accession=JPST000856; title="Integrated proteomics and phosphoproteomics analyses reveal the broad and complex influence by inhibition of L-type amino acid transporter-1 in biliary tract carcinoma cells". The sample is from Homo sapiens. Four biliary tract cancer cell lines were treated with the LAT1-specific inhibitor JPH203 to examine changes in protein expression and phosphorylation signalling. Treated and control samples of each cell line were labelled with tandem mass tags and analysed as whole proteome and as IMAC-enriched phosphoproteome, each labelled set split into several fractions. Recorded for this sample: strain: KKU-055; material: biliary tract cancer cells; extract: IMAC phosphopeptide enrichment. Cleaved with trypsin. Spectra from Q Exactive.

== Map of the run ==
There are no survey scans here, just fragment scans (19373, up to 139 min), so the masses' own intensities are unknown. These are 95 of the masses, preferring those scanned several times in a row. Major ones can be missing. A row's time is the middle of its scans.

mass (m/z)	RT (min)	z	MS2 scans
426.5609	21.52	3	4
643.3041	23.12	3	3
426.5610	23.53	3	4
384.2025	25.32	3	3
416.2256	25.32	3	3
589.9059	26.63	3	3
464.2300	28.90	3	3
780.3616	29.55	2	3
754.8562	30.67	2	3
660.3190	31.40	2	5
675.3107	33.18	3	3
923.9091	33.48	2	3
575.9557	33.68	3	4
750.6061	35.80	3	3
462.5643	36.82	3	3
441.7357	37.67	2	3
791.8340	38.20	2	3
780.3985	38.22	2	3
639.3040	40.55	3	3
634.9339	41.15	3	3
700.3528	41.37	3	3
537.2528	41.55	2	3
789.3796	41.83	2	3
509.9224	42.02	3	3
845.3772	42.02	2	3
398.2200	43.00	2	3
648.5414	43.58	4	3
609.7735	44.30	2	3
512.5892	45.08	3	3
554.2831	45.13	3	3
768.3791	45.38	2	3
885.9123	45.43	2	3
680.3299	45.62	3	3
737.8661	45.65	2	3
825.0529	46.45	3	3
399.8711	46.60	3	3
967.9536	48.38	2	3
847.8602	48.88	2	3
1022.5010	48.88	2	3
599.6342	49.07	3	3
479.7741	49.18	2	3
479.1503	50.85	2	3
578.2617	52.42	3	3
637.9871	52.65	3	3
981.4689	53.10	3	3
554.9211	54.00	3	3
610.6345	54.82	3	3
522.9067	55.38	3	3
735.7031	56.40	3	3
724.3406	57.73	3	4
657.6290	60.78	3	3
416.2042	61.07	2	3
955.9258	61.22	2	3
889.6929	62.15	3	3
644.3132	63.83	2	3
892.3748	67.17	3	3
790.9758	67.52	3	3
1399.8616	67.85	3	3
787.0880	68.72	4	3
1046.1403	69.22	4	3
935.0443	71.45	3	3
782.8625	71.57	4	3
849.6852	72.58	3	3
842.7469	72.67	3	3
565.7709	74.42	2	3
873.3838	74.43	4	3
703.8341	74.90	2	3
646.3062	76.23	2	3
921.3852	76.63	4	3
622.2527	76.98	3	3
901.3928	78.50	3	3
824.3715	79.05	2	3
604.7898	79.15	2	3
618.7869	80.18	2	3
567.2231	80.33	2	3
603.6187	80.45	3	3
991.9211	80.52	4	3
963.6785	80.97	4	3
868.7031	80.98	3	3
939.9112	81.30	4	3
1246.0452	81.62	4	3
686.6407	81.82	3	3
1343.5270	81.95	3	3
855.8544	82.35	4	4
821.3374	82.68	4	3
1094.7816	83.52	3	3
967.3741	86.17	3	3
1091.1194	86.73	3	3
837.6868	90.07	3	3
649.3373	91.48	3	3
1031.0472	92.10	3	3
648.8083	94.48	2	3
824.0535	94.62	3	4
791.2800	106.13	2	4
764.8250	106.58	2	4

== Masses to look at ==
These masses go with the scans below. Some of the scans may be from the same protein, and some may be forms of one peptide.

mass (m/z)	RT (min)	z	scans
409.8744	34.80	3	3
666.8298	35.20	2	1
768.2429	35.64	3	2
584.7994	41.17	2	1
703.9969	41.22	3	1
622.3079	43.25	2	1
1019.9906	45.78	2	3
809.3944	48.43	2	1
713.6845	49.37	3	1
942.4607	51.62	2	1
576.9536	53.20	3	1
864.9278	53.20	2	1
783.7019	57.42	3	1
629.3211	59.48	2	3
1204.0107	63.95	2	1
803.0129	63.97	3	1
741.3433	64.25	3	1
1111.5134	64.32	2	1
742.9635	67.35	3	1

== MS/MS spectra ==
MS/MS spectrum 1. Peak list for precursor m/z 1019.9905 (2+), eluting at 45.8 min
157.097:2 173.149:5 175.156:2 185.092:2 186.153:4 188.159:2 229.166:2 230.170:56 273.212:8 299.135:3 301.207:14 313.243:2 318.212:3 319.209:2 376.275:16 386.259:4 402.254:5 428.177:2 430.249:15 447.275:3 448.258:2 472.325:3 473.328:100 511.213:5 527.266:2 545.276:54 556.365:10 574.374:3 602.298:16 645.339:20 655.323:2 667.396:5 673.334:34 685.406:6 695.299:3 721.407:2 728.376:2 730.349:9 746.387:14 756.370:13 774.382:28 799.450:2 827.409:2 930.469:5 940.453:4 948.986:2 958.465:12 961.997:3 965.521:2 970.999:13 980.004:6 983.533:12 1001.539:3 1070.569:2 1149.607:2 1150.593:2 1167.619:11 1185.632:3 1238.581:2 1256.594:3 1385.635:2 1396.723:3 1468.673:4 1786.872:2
Putative peptide: (tmt)-AEDGATPSPSNET(ph)PK(tmt), probability 0.98
From: Myristoylated alanine-rich C-kinase substrate (MARCKS, P29966)
Fragment annotation:
y2: 473.328
whole tag: 230.170
b3: 545.276
b5: 673.334
b6: 774.382
a5: 645.339
b4: 602.298
y1: 376.275
b2: 430.249
b1: 301.207
a6: 746.387
b6-H2O: 756.370
prec-H3PO4 2+: 970.999
y7-H3PO4: 983.533
b8: 958.465
y9-H3PO4: 1167.619
y3-H3PO4: 556.365
a1: 273.212
y4-H3PO4: 685.406
a2: 402.254
a8: 930.469
b8-H2O: 940.453
b13-H3PO4: 1468.673
internal PSN: 299.135
b11: 1256.594
y12-H3PO4: 1396.723
internal PS: 185.092
y8-H3PO4: 1070.569
internal PSNE: 428.177
internal PS-CO: 157.097
b5-H2O: 655.323
b3-H2O: 527.266
b12: 1385.635
b11-H2O: 1238.581
y5-H3PO4: 799.450

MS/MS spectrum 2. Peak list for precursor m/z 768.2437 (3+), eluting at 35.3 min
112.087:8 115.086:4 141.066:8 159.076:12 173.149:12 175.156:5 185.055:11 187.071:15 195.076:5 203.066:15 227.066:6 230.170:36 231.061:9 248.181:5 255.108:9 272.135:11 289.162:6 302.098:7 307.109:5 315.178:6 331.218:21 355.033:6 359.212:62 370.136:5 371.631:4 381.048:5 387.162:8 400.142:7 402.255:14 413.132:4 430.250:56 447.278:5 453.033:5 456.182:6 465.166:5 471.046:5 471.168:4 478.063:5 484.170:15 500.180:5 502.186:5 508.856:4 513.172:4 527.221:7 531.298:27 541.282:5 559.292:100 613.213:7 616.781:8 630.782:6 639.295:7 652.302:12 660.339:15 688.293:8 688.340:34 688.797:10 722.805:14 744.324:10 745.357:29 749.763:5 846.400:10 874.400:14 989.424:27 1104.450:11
Putative peptide: no confident match

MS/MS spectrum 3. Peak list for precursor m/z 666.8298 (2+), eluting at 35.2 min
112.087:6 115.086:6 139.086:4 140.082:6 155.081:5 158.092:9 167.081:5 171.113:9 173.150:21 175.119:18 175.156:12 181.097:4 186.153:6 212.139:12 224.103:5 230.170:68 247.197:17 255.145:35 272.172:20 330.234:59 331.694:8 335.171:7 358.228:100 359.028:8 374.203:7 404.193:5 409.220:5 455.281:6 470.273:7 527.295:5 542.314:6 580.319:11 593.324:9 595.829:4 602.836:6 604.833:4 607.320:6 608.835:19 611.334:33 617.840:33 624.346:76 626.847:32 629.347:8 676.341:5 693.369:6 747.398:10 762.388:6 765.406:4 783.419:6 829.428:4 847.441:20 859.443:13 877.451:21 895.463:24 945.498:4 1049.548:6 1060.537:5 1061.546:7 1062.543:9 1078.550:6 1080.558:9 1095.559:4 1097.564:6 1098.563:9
Putative peptide: (tmt)-QPSS(ph)PGPTPR, probability 0.99
From: Alpha-1-syntrophin (SNTA1, Q13424)
Fragment annotation:
b1: 358.228
y6: 624.346
whole tag: 230.170
a1: 330.234
y2-NH3: 255.145
b4-H3PO4: 611.334
prec-H3PO4 2+: 617.840
y9-H3PO4: 877.451
y2: 272.172
y1: 175.119
y1-NH3: 158.092
y4: 470.273
immonium R-NH3: 112.087
b2: 455.281
y6-NH3: 607.320
b3: 542.314
y7-H3PO4: 693.369
y5: 527.295
internal PG: 155.081
b6-H3PO4: 765.406

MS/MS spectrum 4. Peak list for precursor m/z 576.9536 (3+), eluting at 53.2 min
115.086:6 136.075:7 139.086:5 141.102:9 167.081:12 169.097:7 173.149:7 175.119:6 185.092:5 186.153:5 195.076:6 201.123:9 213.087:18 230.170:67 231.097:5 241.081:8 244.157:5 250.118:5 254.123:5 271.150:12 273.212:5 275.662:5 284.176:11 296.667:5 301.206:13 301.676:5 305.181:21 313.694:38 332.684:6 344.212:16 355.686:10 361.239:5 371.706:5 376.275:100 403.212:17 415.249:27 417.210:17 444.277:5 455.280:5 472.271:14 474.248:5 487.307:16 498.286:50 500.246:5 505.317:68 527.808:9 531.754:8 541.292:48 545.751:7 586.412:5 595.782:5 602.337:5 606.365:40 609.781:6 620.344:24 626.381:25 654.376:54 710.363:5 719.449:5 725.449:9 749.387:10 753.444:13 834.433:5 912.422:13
Putative peptide: (tmt)-ANT(ph)PDSDITEK(tmt), probability 0.99
From: SWI/SNF-related matrix-associated actin-dependent regulator of chromatin subfamily A containing DEAD/H box 1 (SMARCAD1, Q9H4L7)
Fragment annotation:
y1: 376.275
y2: 505.317
whole tag: 230.170
b3-H3PO4: 498.286
y3: 606.365
b2: 415.249
y2-H2O: 487.307
b7-H3PO4: 912.422
b1: 301.206
b5-H3PO4: 710.363
y2-H2O 2+: 244.157
a1: 273.212
y4: 719.449

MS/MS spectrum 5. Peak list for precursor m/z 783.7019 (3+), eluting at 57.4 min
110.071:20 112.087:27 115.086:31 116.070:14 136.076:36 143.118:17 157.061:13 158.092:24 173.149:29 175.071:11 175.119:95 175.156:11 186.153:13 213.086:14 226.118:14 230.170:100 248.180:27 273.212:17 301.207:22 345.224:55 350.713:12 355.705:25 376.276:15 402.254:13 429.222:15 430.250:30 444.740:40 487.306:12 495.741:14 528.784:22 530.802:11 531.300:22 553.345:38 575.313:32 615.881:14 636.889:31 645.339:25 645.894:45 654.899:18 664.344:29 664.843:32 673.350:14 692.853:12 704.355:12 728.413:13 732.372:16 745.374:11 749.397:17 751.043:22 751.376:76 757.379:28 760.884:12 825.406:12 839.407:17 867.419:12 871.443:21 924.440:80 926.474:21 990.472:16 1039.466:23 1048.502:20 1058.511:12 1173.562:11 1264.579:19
Putative peptide: (tmt)-AETNSRVS(ph)GVDGYETEGIR, probability 0.99
From: DNA replication licensing factor MCM6 (MCM6, Q14566)
Fragment annotation:
whole tag: 230.170
y1: 175.119
y8: 924.440
y3: 345.224
b6 2+: 444.740
immonium Y: 136.076
b11-H3PO4 2+ 13C: 664.843
y5: 575.313
b2: 430.250
b11-H3PO4 2+: 664.344
immonium R-NH3: 112.087
b4: 645.339
y1-NH3: 158.092
y9: 1039.466
b8-H3PO4 2+: 528.784
b1: 301.207
prec-H3PO4 3+: 751.043
b3: 531.300
b6-NH3: 871.443
y12-H3PO4: 1264.579
a1: 273.212
b5: 732.372
a2: 402.254
y7: 867.419
b12-H3PO4 2+: 692.853
y6: 704.355

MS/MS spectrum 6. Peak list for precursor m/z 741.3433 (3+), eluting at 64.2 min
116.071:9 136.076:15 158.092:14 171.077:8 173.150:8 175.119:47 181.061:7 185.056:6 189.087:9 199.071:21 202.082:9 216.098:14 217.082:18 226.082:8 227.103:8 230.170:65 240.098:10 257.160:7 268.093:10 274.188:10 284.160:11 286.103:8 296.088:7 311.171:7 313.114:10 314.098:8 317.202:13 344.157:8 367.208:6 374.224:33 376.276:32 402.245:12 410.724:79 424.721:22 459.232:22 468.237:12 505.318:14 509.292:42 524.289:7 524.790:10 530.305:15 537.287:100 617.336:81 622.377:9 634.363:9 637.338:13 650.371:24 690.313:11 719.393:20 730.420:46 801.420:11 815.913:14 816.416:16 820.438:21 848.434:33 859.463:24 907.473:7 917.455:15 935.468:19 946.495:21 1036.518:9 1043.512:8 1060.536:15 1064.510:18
Putative peptide: (tmt)-SGYIS(ph)ESENSEISQQVR, probability 0.95
From: ATPase family AAA domain-containing protein 5 (ATAD5, Q96QE3)
Fragment annotation:
b3: 537.287
y5: 617.336
whole tag: 230.170
y1: 175.119
y6: 730.420
a3: 509.292
b2: 374.224
b6-H3PO4: 848.434
y7: 859.463
b4: 650.371
y8: 946.495
internal ES-H2O: 199.071
b5-H3PO4: 719.393
b7-H3PO4: 935.468
b8-H3PO4: 1064.510
internal ES: 217.082
y4: 530.305
y9: 1060.536
immonium Y: 136.076
y1-NH3: 158.092
internal SQ: 216.098
b1: 317.202
y3: 402.245
y2: 274.188
internal ES-CO: 189.087
internal NS: 202.082
a4: 622.377
internal SQQ: 344.157
y9-NH3: 1043.512
y2-NH3: 257.160

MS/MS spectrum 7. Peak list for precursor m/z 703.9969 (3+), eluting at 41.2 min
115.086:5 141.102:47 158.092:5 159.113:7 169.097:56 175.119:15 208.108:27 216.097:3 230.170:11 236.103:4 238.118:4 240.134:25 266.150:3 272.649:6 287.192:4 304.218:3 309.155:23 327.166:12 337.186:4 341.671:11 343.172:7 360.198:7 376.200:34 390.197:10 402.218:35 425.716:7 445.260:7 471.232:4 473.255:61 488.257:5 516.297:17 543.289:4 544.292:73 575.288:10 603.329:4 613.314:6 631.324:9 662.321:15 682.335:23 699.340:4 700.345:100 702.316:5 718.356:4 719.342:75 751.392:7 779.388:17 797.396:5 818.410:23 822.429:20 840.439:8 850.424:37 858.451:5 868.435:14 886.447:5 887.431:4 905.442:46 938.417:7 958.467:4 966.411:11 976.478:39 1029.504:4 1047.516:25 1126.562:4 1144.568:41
Putative peptide: (tmt)-GDAASS(ph)PAPAASVGSSQGGAR, probability 0.99
From: Chromosome transmission fidelity protein 18 homolog (CHTF18, Q8WVB6)
Fragment annotation:
b6-H3PO4: 700.345
y8: 719.342
b4: 544.292
b3: 473.255
internal PA: 169.097
internal PA-CO: 141.102
y10: 905.442
y13: 1144.568
y11: 976.478
b2: 402.218
y12: 1047.516
internal APA: 240.134
y9: 818.410
a4: 516.297
y7: 662.321
y1: 175.119
b8-H3PO4: 868.435
internal PAAS: 327.166
b8: 966.411
whole tag: 230.170
y6: 575.288
b5: 631.324
a3: 445.260
a8: 938.417
y4-NH3: 343.172
y4: 360.198
b5-H2O: 613.314
y1-NH3: 158.092
y5: 488.257
y8-NH3: 702.316
b7-H3PO4: 797.396
b1: 287.192
y13-H2O: 1126.562
y10-H2O: 887.431
y11-H2O: 958.467
y5-NH3: 471.232
a5: 603.329
internal PAPA: 337.186
y12-H2O: 1029.504
internal SQ: 216.097
internal PAP: 266.150

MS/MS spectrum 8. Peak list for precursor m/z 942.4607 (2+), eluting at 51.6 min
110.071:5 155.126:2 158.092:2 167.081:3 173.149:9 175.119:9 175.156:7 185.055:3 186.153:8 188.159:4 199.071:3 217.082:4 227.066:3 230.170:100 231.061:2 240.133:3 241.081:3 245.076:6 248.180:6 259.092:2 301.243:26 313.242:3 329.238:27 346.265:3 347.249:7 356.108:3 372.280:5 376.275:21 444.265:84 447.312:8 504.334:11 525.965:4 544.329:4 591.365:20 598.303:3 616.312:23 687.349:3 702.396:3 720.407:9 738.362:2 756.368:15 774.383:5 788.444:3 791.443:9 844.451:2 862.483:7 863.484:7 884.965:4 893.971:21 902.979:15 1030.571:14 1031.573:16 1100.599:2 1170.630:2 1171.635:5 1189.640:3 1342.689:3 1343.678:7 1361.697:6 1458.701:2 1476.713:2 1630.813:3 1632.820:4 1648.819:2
Putative peptide: (tmt)-VN(deam)GDAS(ph)PAAAESGAK(tmt), probability 0.90
From: Myristoylated alanine-rich C-kinase substrate (MARCKS, P29966)
Fragment annotation:
whole tag: 230.170
b2: 444.265
b1: 329.238
a1: 301.243
b4: 616.312
y1: 376.275
y4: 591.365
y9 13C: 1031.573
b6-H3PO4: 756.368
y9: 1030.571
y3: 504.334
y6: 791.443
y5: 720.407
y2: 447.312
y7 13C: 863.484
y7: 862.483
internal ES: 217.082
b5: 687.349
internal ES-H2O: 199.071
internal PAA: 240.133
y13-H3PO4: 1342.689
b4-H2O: 598.303
y5-H2O: 702.396
y11-H3PO4: 1170.630

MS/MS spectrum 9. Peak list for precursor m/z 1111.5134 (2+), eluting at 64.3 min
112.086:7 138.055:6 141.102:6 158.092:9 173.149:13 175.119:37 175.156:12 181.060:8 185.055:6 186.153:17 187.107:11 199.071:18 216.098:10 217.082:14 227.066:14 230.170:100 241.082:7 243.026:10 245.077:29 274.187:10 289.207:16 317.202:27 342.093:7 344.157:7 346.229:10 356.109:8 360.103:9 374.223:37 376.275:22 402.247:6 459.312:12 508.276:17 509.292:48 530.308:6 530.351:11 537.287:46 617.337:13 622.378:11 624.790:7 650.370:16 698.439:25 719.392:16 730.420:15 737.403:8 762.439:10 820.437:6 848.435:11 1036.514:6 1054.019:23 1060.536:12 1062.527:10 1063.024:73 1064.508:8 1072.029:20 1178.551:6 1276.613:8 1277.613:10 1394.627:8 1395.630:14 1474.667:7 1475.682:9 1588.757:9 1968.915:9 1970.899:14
Same neutral mass as scan 6, in a different charge state and at about the same time. Recurring here: scan 6's b4, y1, y2, y3, y4, y5, y6 and y9.
Putative peptide: (tmt)-SGYIS(ph)ESENSEISQQVR, probability 0.55; or (tmt)-SGYISES(ph)ENSEISQQVR, probability 0.40
The doubt is over which residue is modified.
From: ATPase family AAA domain-containing protein 5 (ATAD5, Q96QE3)
Fragment annotation for the leading candidate:
whole tag: 230.170
a3: 509.292
b3: 537.287
y1: 175.119
b2: 374.223
b1: 317.202
a1: 289.207
b5-H3PO4: 719.392
b4: 650.370
y6: 730.420
y5: 617.337
y9: 1060.536
b6-H3PO4: 848.435
a4: 622.378
prec-H3PO4 2+: 1062.527
y11 13C: 1277.613
a2: 346.229
y2: 274.187
y13-H3PO4 13C: 1475.682
y1-NH3: 158.092
y11: 1276.613
b11-H3PO4: 1394.627
b8-H3PO4: 1064.508
immonium R-NH3: 112.086
internal SQQ: 344.157
y13-H3PO4: 1474.667
y4: 530.308
b9-H3PO4: 1178.551
y3: 402.247

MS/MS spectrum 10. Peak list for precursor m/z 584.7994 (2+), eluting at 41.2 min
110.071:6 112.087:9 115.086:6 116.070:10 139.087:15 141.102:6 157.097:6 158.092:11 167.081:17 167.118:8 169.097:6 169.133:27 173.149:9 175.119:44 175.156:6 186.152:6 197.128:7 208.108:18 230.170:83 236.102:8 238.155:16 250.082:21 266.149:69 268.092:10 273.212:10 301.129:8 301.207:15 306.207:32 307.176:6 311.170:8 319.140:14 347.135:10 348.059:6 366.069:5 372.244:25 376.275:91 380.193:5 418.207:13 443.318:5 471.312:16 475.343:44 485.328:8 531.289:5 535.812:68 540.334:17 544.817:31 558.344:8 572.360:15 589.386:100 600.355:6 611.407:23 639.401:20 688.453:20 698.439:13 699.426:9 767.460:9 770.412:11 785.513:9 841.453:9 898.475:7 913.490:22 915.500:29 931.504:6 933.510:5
Putative peptide: (tmt)-AAVS(ph)VQER, probability 0.99
From: Proline and serine-rich protein 2 (PROSER2, Q86WR7)
Fragment annotation:
whole tag: 230.170
y4 2+: 266.149
prec-H3PO4 2+: 535.812
y1: 175.119
b2: 372.244
b5-H3PO4: 639.401
b4-H3PO4: 540.334
b3: 471.312
b1: 301.207
y1-NH3: 158.092
y7-H3PO4: 770.412
a1: 273.212
b6-H3PO4: 767.460
immonium R-NH3: 112.087
y4: 531.289
a3: 443.318

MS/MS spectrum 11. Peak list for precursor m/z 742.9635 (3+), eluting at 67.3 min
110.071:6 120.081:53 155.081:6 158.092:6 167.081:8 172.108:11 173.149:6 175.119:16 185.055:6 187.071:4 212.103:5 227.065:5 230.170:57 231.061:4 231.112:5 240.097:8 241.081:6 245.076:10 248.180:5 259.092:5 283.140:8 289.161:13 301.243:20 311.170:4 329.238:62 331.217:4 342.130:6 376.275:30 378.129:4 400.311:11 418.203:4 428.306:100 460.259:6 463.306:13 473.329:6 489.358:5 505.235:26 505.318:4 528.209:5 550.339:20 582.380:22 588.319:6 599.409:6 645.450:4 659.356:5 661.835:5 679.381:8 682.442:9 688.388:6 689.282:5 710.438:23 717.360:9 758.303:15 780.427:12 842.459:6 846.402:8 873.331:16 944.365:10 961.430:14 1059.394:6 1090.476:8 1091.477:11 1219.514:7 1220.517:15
Putative peptide: (tmt)-VVPGQFDDADS(ph)S(ph)DSENR, probability 0.98
From: Serine/threonine-protein kinase RIO1 (RIOK1, Q9BRS2)
Fragment annotation:
b2: 428.306
b1: 329.238
whole tag: 230.170
immonium F: 120.081
y4: 505.235
b5: 710.438
b4: 582.380
a1: 301.243
y1: 175.119
y2: 289.161
a2: 400.311
a5: 682.442
internal PGQ: 283.140
internal PG: 155.081
y1-NH3: 158.092
y6-H3PO4: 689.282
y3: 418.203
internal DD: 231.061
internal DA: 187.071
internal FDD: 378.129

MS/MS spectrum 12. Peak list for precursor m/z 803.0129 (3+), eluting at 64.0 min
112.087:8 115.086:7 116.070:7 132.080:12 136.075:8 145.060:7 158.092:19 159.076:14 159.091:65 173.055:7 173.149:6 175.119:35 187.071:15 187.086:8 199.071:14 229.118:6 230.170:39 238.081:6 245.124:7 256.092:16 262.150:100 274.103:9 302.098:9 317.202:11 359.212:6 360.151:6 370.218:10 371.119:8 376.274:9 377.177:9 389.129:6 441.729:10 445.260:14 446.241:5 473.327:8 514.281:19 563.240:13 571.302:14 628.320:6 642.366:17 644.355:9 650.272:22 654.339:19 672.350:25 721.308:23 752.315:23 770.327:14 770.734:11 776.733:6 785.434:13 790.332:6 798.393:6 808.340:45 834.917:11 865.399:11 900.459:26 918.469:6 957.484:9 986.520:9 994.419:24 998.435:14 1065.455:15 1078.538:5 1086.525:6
Putative peptide: (tmt)-SQS(ph)GTLDGESAAWSASGEDSR, probability 0.98
From: Tuberin (TSC2, P49815)
Fragment annotation:
y2: 262.150
immonium W: 159.091
y8: 808.340
whole tag: 230.170
y1: 175.119
b7-H3PO4: 900.459
b5-H3PO4: 672.350
y9: 994.419
y7: 721.308
b5-H2O: 752.315
y6: 650.272
b3-H3PO4: 514.281
y1-NH3: 158.092
internal GES-H2O: 256.092
y10: 1065.455
internal GE: 187.071
b4-H3PO4: 571.302
b2: 445.260
b7: 998.435
internal GT: 159.076
b5: 770.327
b6-H3PO4: 785.434
y5: 563.240
b1: 317.202
b6-H2O: 865.399
internal DGE: 302.098
internal GES: 274.103
y3: 377.177
b8-H3PO4: 957.484
immonium R-NH3: 112.087
internal SG: 145.060
y2-NH3: 245.124
internal DG: 173.055
internal LD: 229.118
b9-H3PO4: 1086.525
internal DGES: 389.129
y3-NH3: 360.151
y8-H2O: 790.332

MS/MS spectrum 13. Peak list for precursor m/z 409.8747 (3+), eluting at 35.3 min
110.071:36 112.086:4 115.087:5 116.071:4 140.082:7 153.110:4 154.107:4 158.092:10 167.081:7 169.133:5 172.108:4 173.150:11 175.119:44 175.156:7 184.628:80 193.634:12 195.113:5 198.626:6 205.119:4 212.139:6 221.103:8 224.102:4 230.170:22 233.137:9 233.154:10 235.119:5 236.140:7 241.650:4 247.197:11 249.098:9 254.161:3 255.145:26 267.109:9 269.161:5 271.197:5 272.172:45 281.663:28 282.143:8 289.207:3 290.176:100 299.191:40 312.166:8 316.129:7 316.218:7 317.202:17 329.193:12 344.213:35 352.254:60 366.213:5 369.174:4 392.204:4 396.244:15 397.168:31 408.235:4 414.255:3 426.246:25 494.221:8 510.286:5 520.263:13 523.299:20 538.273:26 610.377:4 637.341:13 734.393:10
Putative peptide: (tmt)-S(ph)PPVEHPR, probability 0.99
From: Proline and serine-rich protein 2 (PROSER2, Q86WR7)
Fragment annotation:
y2: 272.172
y1: 175.119
immonium H: 110.071
b1: 397.168
y2-NH3: 255.145
y4: 538.273
whole tag: 230.170
b2-H3PO4: 396.244
y5: 637.341
y4-H2O: 520.263
y6: 734.393
y1-NH3: 158.092
b2: 494.221
y3 2+: 205.119
y3-NH3: 392.204
a1: 369.174
immonium R-NH3: 112.086
y2-H2O: 254.161

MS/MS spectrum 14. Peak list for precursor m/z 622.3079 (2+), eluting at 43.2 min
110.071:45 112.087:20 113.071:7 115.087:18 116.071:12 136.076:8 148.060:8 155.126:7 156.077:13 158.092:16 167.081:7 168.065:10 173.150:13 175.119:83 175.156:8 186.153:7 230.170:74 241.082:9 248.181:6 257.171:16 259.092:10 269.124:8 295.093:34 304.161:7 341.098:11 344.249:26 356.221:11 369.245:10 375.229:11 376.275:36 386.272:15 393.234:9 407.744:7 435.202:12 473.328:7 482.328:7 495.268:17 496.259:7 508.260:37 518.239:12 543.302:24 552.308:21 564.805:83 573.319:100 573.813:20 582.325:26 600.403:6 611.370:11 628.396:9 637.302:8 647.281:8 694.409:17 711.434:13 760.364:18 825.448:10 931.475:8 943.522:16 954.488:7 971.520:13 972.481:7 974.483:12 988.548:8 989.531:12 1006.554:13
Putative peptide: (tmt)-RLET(ph)MER, probability 0.99
From: Isoform 4 of Citron Rho-interacting kinase (CIT, O14578-4)
Fragment annotation:
prec-H3PO4 2+: 573.319
y1: 175.119
whole tag: 230.170
immonium R-NH3: 112.087
y6-H3PO4: 760.364
y1-NH3: 158.092
b1: 386.272
b6-H3PO4: 971.520
b4-H3PO4: 711.434
y4-H3PO4: 518.239
y3: 435.202
b4-H3PO4 2+: 356.221
b3-NH3: 611.370
b3: 628.396
y5-H3PO4: 647.281
y2: 304.161
b2-NH3: 482.328
a3: 600.403

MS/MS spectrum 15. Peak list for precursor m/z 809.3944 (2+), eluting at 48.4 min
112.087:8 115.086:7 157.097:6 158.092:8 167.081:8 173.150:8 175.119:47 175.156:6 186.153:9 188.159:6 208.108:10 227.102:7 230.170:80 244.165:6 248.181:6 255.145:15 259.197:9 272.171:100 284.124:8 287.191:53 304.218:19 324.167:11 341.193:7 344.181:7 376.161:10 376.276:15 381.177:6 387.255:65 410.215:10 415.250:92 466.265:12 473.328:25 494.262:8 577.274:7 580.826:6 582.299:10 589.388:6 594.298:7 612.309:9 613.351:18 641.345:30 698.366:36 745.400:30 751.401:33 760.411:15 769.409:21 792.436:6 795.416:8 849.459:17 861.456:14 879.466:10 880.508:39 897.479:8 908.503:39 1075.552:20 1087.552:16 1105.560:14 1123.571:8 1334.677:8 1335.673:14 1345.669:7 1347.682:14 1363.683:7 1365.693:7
Putative peptide: (tmt)-GQPEGPLPSSS(ph)PR, probability 0.95
From: Tuberin (TSC2, P49815)
Fragment annotation:
y2: 272.171
b2: 415.250
whole tag: 230.170
a2: 387.255
b1: 287.191
y1: 175.119
b7: 908.503
a7: 880.508
b5: 698.366
b4: 641.345
b9-NH3: 1075.552
a4: 613.351
y2-NH3: 255.145
prec-H3PO4 2+: 760.411
y11-H3PO4: 1105.560
y9-H3PO4: 879.466
a1: 259.197
y6-H3PO4: 612.309
immonium R-NH3: 112.087
internal PEGPL: 494.262
y1-NH3: 158.092
internal PEG: 284.124
b6: 795.416
internal PE: 227.102
y3-H3PO4: 341.193
internal PEGP: 381.177

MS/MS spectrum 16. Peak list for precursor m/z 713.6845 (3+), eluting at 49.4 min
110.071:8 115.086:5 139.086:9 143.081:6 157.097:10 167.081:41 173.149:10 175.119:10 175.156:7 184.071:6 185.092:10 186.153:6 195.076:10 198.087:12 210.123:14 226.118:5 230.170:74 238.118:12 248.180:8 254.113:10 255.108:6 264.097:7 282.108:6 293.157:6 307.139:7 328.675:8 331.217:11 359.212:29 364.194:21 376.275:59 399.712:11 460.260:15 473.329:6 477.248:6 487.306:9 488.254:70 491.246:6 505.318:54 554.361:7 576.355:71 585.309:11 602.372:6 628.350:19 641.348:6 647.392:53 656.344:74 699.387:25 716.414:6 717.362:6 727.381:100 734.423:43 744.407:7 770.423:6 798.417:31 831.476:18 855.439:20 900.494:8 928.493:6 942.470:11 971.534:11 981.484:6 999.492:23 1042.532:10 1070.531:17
Putative peptide: (tmt)-EEPAAAGSGAAS(ph)PSAAEK(tmt), probability 0.99
From: Myristoylated alanine-rich C-kinase substrate (MARCKS, P29966)
Fragment annotation:
b5: 727.381
whole tag: 230.170
b4: 656.344
y3: 576.355
b2: 488.254
y1: 376.275
y2: 505.318
y4: 647.392
y5: 734.423
internal PS-H2O: 167.081
b6: 798.417
b1: 359.212
a5: 699.387
b9: 999.492
b7: 855.439
a4: 628.350
y6: 831.476
b10: 1070.531
a2: 460.260
y8-H3PO4: 971.534
b8: 942.470
b3: 585.309
a1: 331.217
internal PS-CO: 157.097
internal PS: 185.092
a10: 1042.532
y2-H2O: 487.306
y7-H3PO4: 900.494
y5-H2O: 716.414
b9-H2O: 981.484
internal AA: 143.081
a6: 770.423
internal AA-CO: 115.086

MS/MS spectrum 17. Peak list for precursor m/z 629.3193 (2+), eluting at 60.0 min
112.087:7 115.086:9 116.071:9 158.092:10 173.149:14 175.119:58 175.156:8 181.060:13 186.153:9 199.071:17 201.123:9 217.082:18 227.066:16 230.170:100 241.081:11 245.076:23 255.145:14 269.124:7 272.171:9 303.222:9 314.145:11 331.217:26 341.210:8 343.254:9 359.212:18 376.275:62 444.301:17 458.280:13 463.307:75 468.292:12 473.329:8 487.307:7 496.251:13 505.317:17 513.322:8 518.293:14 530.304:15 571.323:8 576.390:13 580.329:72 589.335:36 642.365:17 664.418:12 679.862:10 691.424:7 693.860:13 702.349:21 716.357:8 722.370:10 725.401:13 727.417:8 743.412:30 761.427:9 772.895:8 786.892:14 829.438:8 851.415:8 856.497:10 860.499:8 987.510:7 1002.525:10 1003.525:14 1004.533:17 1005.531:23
Putative peptide: (tmt)-TIS(ph)ETIER, probability 0.98
From: Threonine--tRNA ligase 1, cytoplasmic (TARS1, P26639)
Fragment annotation:
whole tag: 230.170
prec-H3PO4 2+: 580.329
y1: 175.119
b5-H3PO4: 743.412
b1: 331.217
b4-H3PO4: 642.365
b2: 444.301
y4: 518.293
y1-NH3: 158.092
b6-H3PO4: 856.497
a1: 303.222
y6-H3PO4: 716.357
y7-H3PO4: 829.438
b3-H3PO4: 513.322
immonium R-NH3: 112.087

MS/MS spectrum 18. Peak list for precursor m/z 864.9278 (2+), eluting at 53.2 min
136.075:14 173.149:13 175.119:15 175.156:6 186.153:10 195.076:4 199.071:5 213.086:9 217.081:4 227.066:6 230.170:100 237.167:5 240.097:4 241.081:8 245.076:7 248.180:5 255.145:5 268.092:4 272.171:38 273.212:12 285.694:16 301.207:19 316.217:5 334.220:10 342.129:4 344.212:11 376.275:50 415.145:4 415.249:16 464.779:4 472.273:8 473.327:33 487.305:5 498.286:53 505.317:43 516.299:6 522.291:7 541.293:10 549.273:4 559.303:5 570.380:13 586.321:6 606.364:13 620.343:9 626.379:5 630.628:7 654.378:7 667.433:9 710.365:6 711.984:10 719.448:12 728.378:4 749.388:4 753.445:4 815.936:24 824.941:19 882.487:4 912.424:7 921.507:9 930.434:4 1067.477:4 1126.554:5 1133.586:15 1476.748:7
Same neutral mass as scan 4, in a different charge state and at about the same time. Shared peaks include that scan's b1, b2, y1, y2, y3 and y4.
Putative peptide: (tmt)-ANT(ph)PDSDITEK(tmt), probability 0.99
From: SWI/SNF-related matrix-associated actin-dependent regulator of chromatin subfamily A containing DEAD/H box 1 (SMARCAD1, Q9H4L7)
Fragment annotation:
whole tag: 230.170
b3-H3PO4: 498.286
y1: 376.275
y2: 505.317
prec-H3PO4 2+: 815.936
b1: 301.207
b2: 415.249
y8: 1133.586
y3: 606.364
a1: 273.212
y4: 719.448
y6: 921.507
b7-H3PO4: 912.424
b5-H3PO4: 710.365
b9-H3PO4: 1126.554
y2-H2O: 487.305
internal PDSD: 415.145

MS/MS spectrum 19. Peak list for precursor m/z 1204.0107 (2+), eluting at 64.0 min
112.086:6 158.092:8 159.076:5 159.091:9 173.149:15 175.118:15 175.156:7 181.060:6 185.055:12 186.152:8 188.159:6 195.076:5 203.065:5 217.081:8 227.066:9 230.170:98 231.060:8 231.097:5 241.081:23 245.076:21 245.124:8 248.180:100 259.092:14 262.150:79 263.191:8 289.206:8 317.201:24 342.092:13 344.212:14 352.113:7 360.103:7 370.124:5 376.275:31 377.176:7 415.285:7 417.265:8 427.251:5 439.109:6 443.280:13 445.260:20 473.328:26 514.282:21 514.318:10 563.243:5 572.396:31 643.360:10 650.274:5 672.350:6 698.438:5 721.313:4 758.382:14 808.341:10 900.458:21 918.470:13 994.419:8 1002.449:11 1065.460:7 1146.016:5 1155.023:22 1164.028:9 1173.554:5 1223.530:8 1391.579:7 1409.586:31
Same neutral mass as scan 12, at another charge and at about the same time. The peaks in common include that scan's y2, y3, y5, y6, y7, y8, y9 and y10.
Putative peptide: (tmt)-SQS(ph)GTLDGESAAWSASGEDSR, probability 0.80; or (tmt)-SQSGT(ph)LDGESAAWSASGEDSR, probability 0.20
The doubt is over which residue is modified.
From: Tuberin (TSC2, P49815)
Fragment annotation for the leading candidate:
whole tag: 230.170
y2: 262.150
y14: 1409.586
b1: 317.201
prec-H3PO4 2+: 1155.023
b3-H3PO4: 514.282
b7-H3PO4: 900.458
b2: 445.260
y1: 175.118
y8: 808.341
immonium W: 159.091
y1-NH3: 158.092
a1: 289.206
y12: 1223.530
y9: 994.419
y2-NH3: 245.124
a2: 417.265
y14-H2O: 1391.579
y3: 377.176
y10: 1065.460
b5-H3PO4: 672.350
immonium R-NH3: 112.086
b2-H2O: 427.251
y5: 563.243
y6: 650.274
b10-H3PO4: 1173.554
y7: 721.313

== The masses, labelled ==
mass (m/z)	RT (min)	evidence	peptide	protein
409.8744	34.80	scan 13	(tmt)-S(ph)PPVEHPR	PROSER2
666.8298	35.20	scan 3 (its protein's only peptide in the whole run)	(tmt)-QPSS(ph)PGPTPR	SNTA1 (rests on one peptide)
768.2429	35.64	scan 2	unknown	-
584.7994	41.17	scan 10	(tmt)-AAVS(ph)VQER	PROSER2
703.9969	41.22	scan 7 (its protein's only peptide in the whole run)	(tmt)-GDAASS(ph)PAPAASVGSSQGGAR	CHTF18 (rests on one peptide)
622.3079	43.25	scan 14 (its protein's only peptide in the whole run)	(tmt)-RLET(ph)MER	CIT (rests on one peptide)
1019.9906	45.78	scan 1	(tmt)-AEDGATPSPSNET(ph)PK(tmt)	MARCKS
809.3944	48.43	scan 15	(tmt)-GQPEGPLPSSS(ph)PR	TSC2
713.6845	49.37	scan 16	(tmt)-EEPAAAGSGAAS(ph)PSAAEK(tmt)	MARCKS
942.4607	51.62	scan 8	(tmt)-VN(deam)GDAS(ph)PAAAESGAK(tmt)	MARCKS
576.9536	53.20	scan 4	(tmt)-ANT(ph)PDSDITEK(tmt)	SMARCAD1
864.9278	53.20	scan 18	(tmt)-ANT(ph)PDSDITEK(tmt)	SMARCAD1
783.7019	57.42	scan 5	(tmt)-AETNSRVS(ph)GVDGYETEGIR	MCM6
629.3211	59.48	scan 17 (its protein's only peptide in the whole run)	(tmt)-TIS(ph)ETIER	TARS1 (rests on one peptide)
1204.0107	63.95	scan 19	(tmt)-SQS(ph)GTLDGESAAWSASGEDSR (site uncertain)	TSC2
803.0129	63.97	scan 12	(tmt)-SQS(ph)GTLDGESAAWSASGEDSR	TSC2
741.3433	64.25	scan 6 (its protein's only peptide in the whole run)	(tmt)-SGYIS(ph)ESENSEISQQVR	ATAD5 (rests on one peptide)
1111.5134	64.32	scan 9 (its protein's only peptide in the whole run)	(tmt)-SGYIS(ph)ESENSEISQQVR (site uncertain)	ATAD5 (rests on one peptide)
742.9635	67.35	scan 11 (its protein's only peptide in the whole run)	(tmt)-VVPGQFDDADS(ph)S(ph)DSENR	RIOK1 (rests on one peptide)

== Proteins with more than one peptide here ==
- Scans 1, 8 and 16: 3 peptides of Myristoylated alanine-rich C-kinase substrate (MARCKS, P29966). These scans cover residues 41-55, 70-87 and 138-152 of its 332 residues.
- Scans 10 and 13: 2 peptides of Proline and serine-rich protein 2 (PROSER2, Q86WR7). These scans cover residues 179-186 and 274-281 of its 435 residues.
- Scans 12, 15 and 19: 2 peptides of Tuberin (TSC2, P49815). These scans cover residues 1418-1451 of its 1807 residues.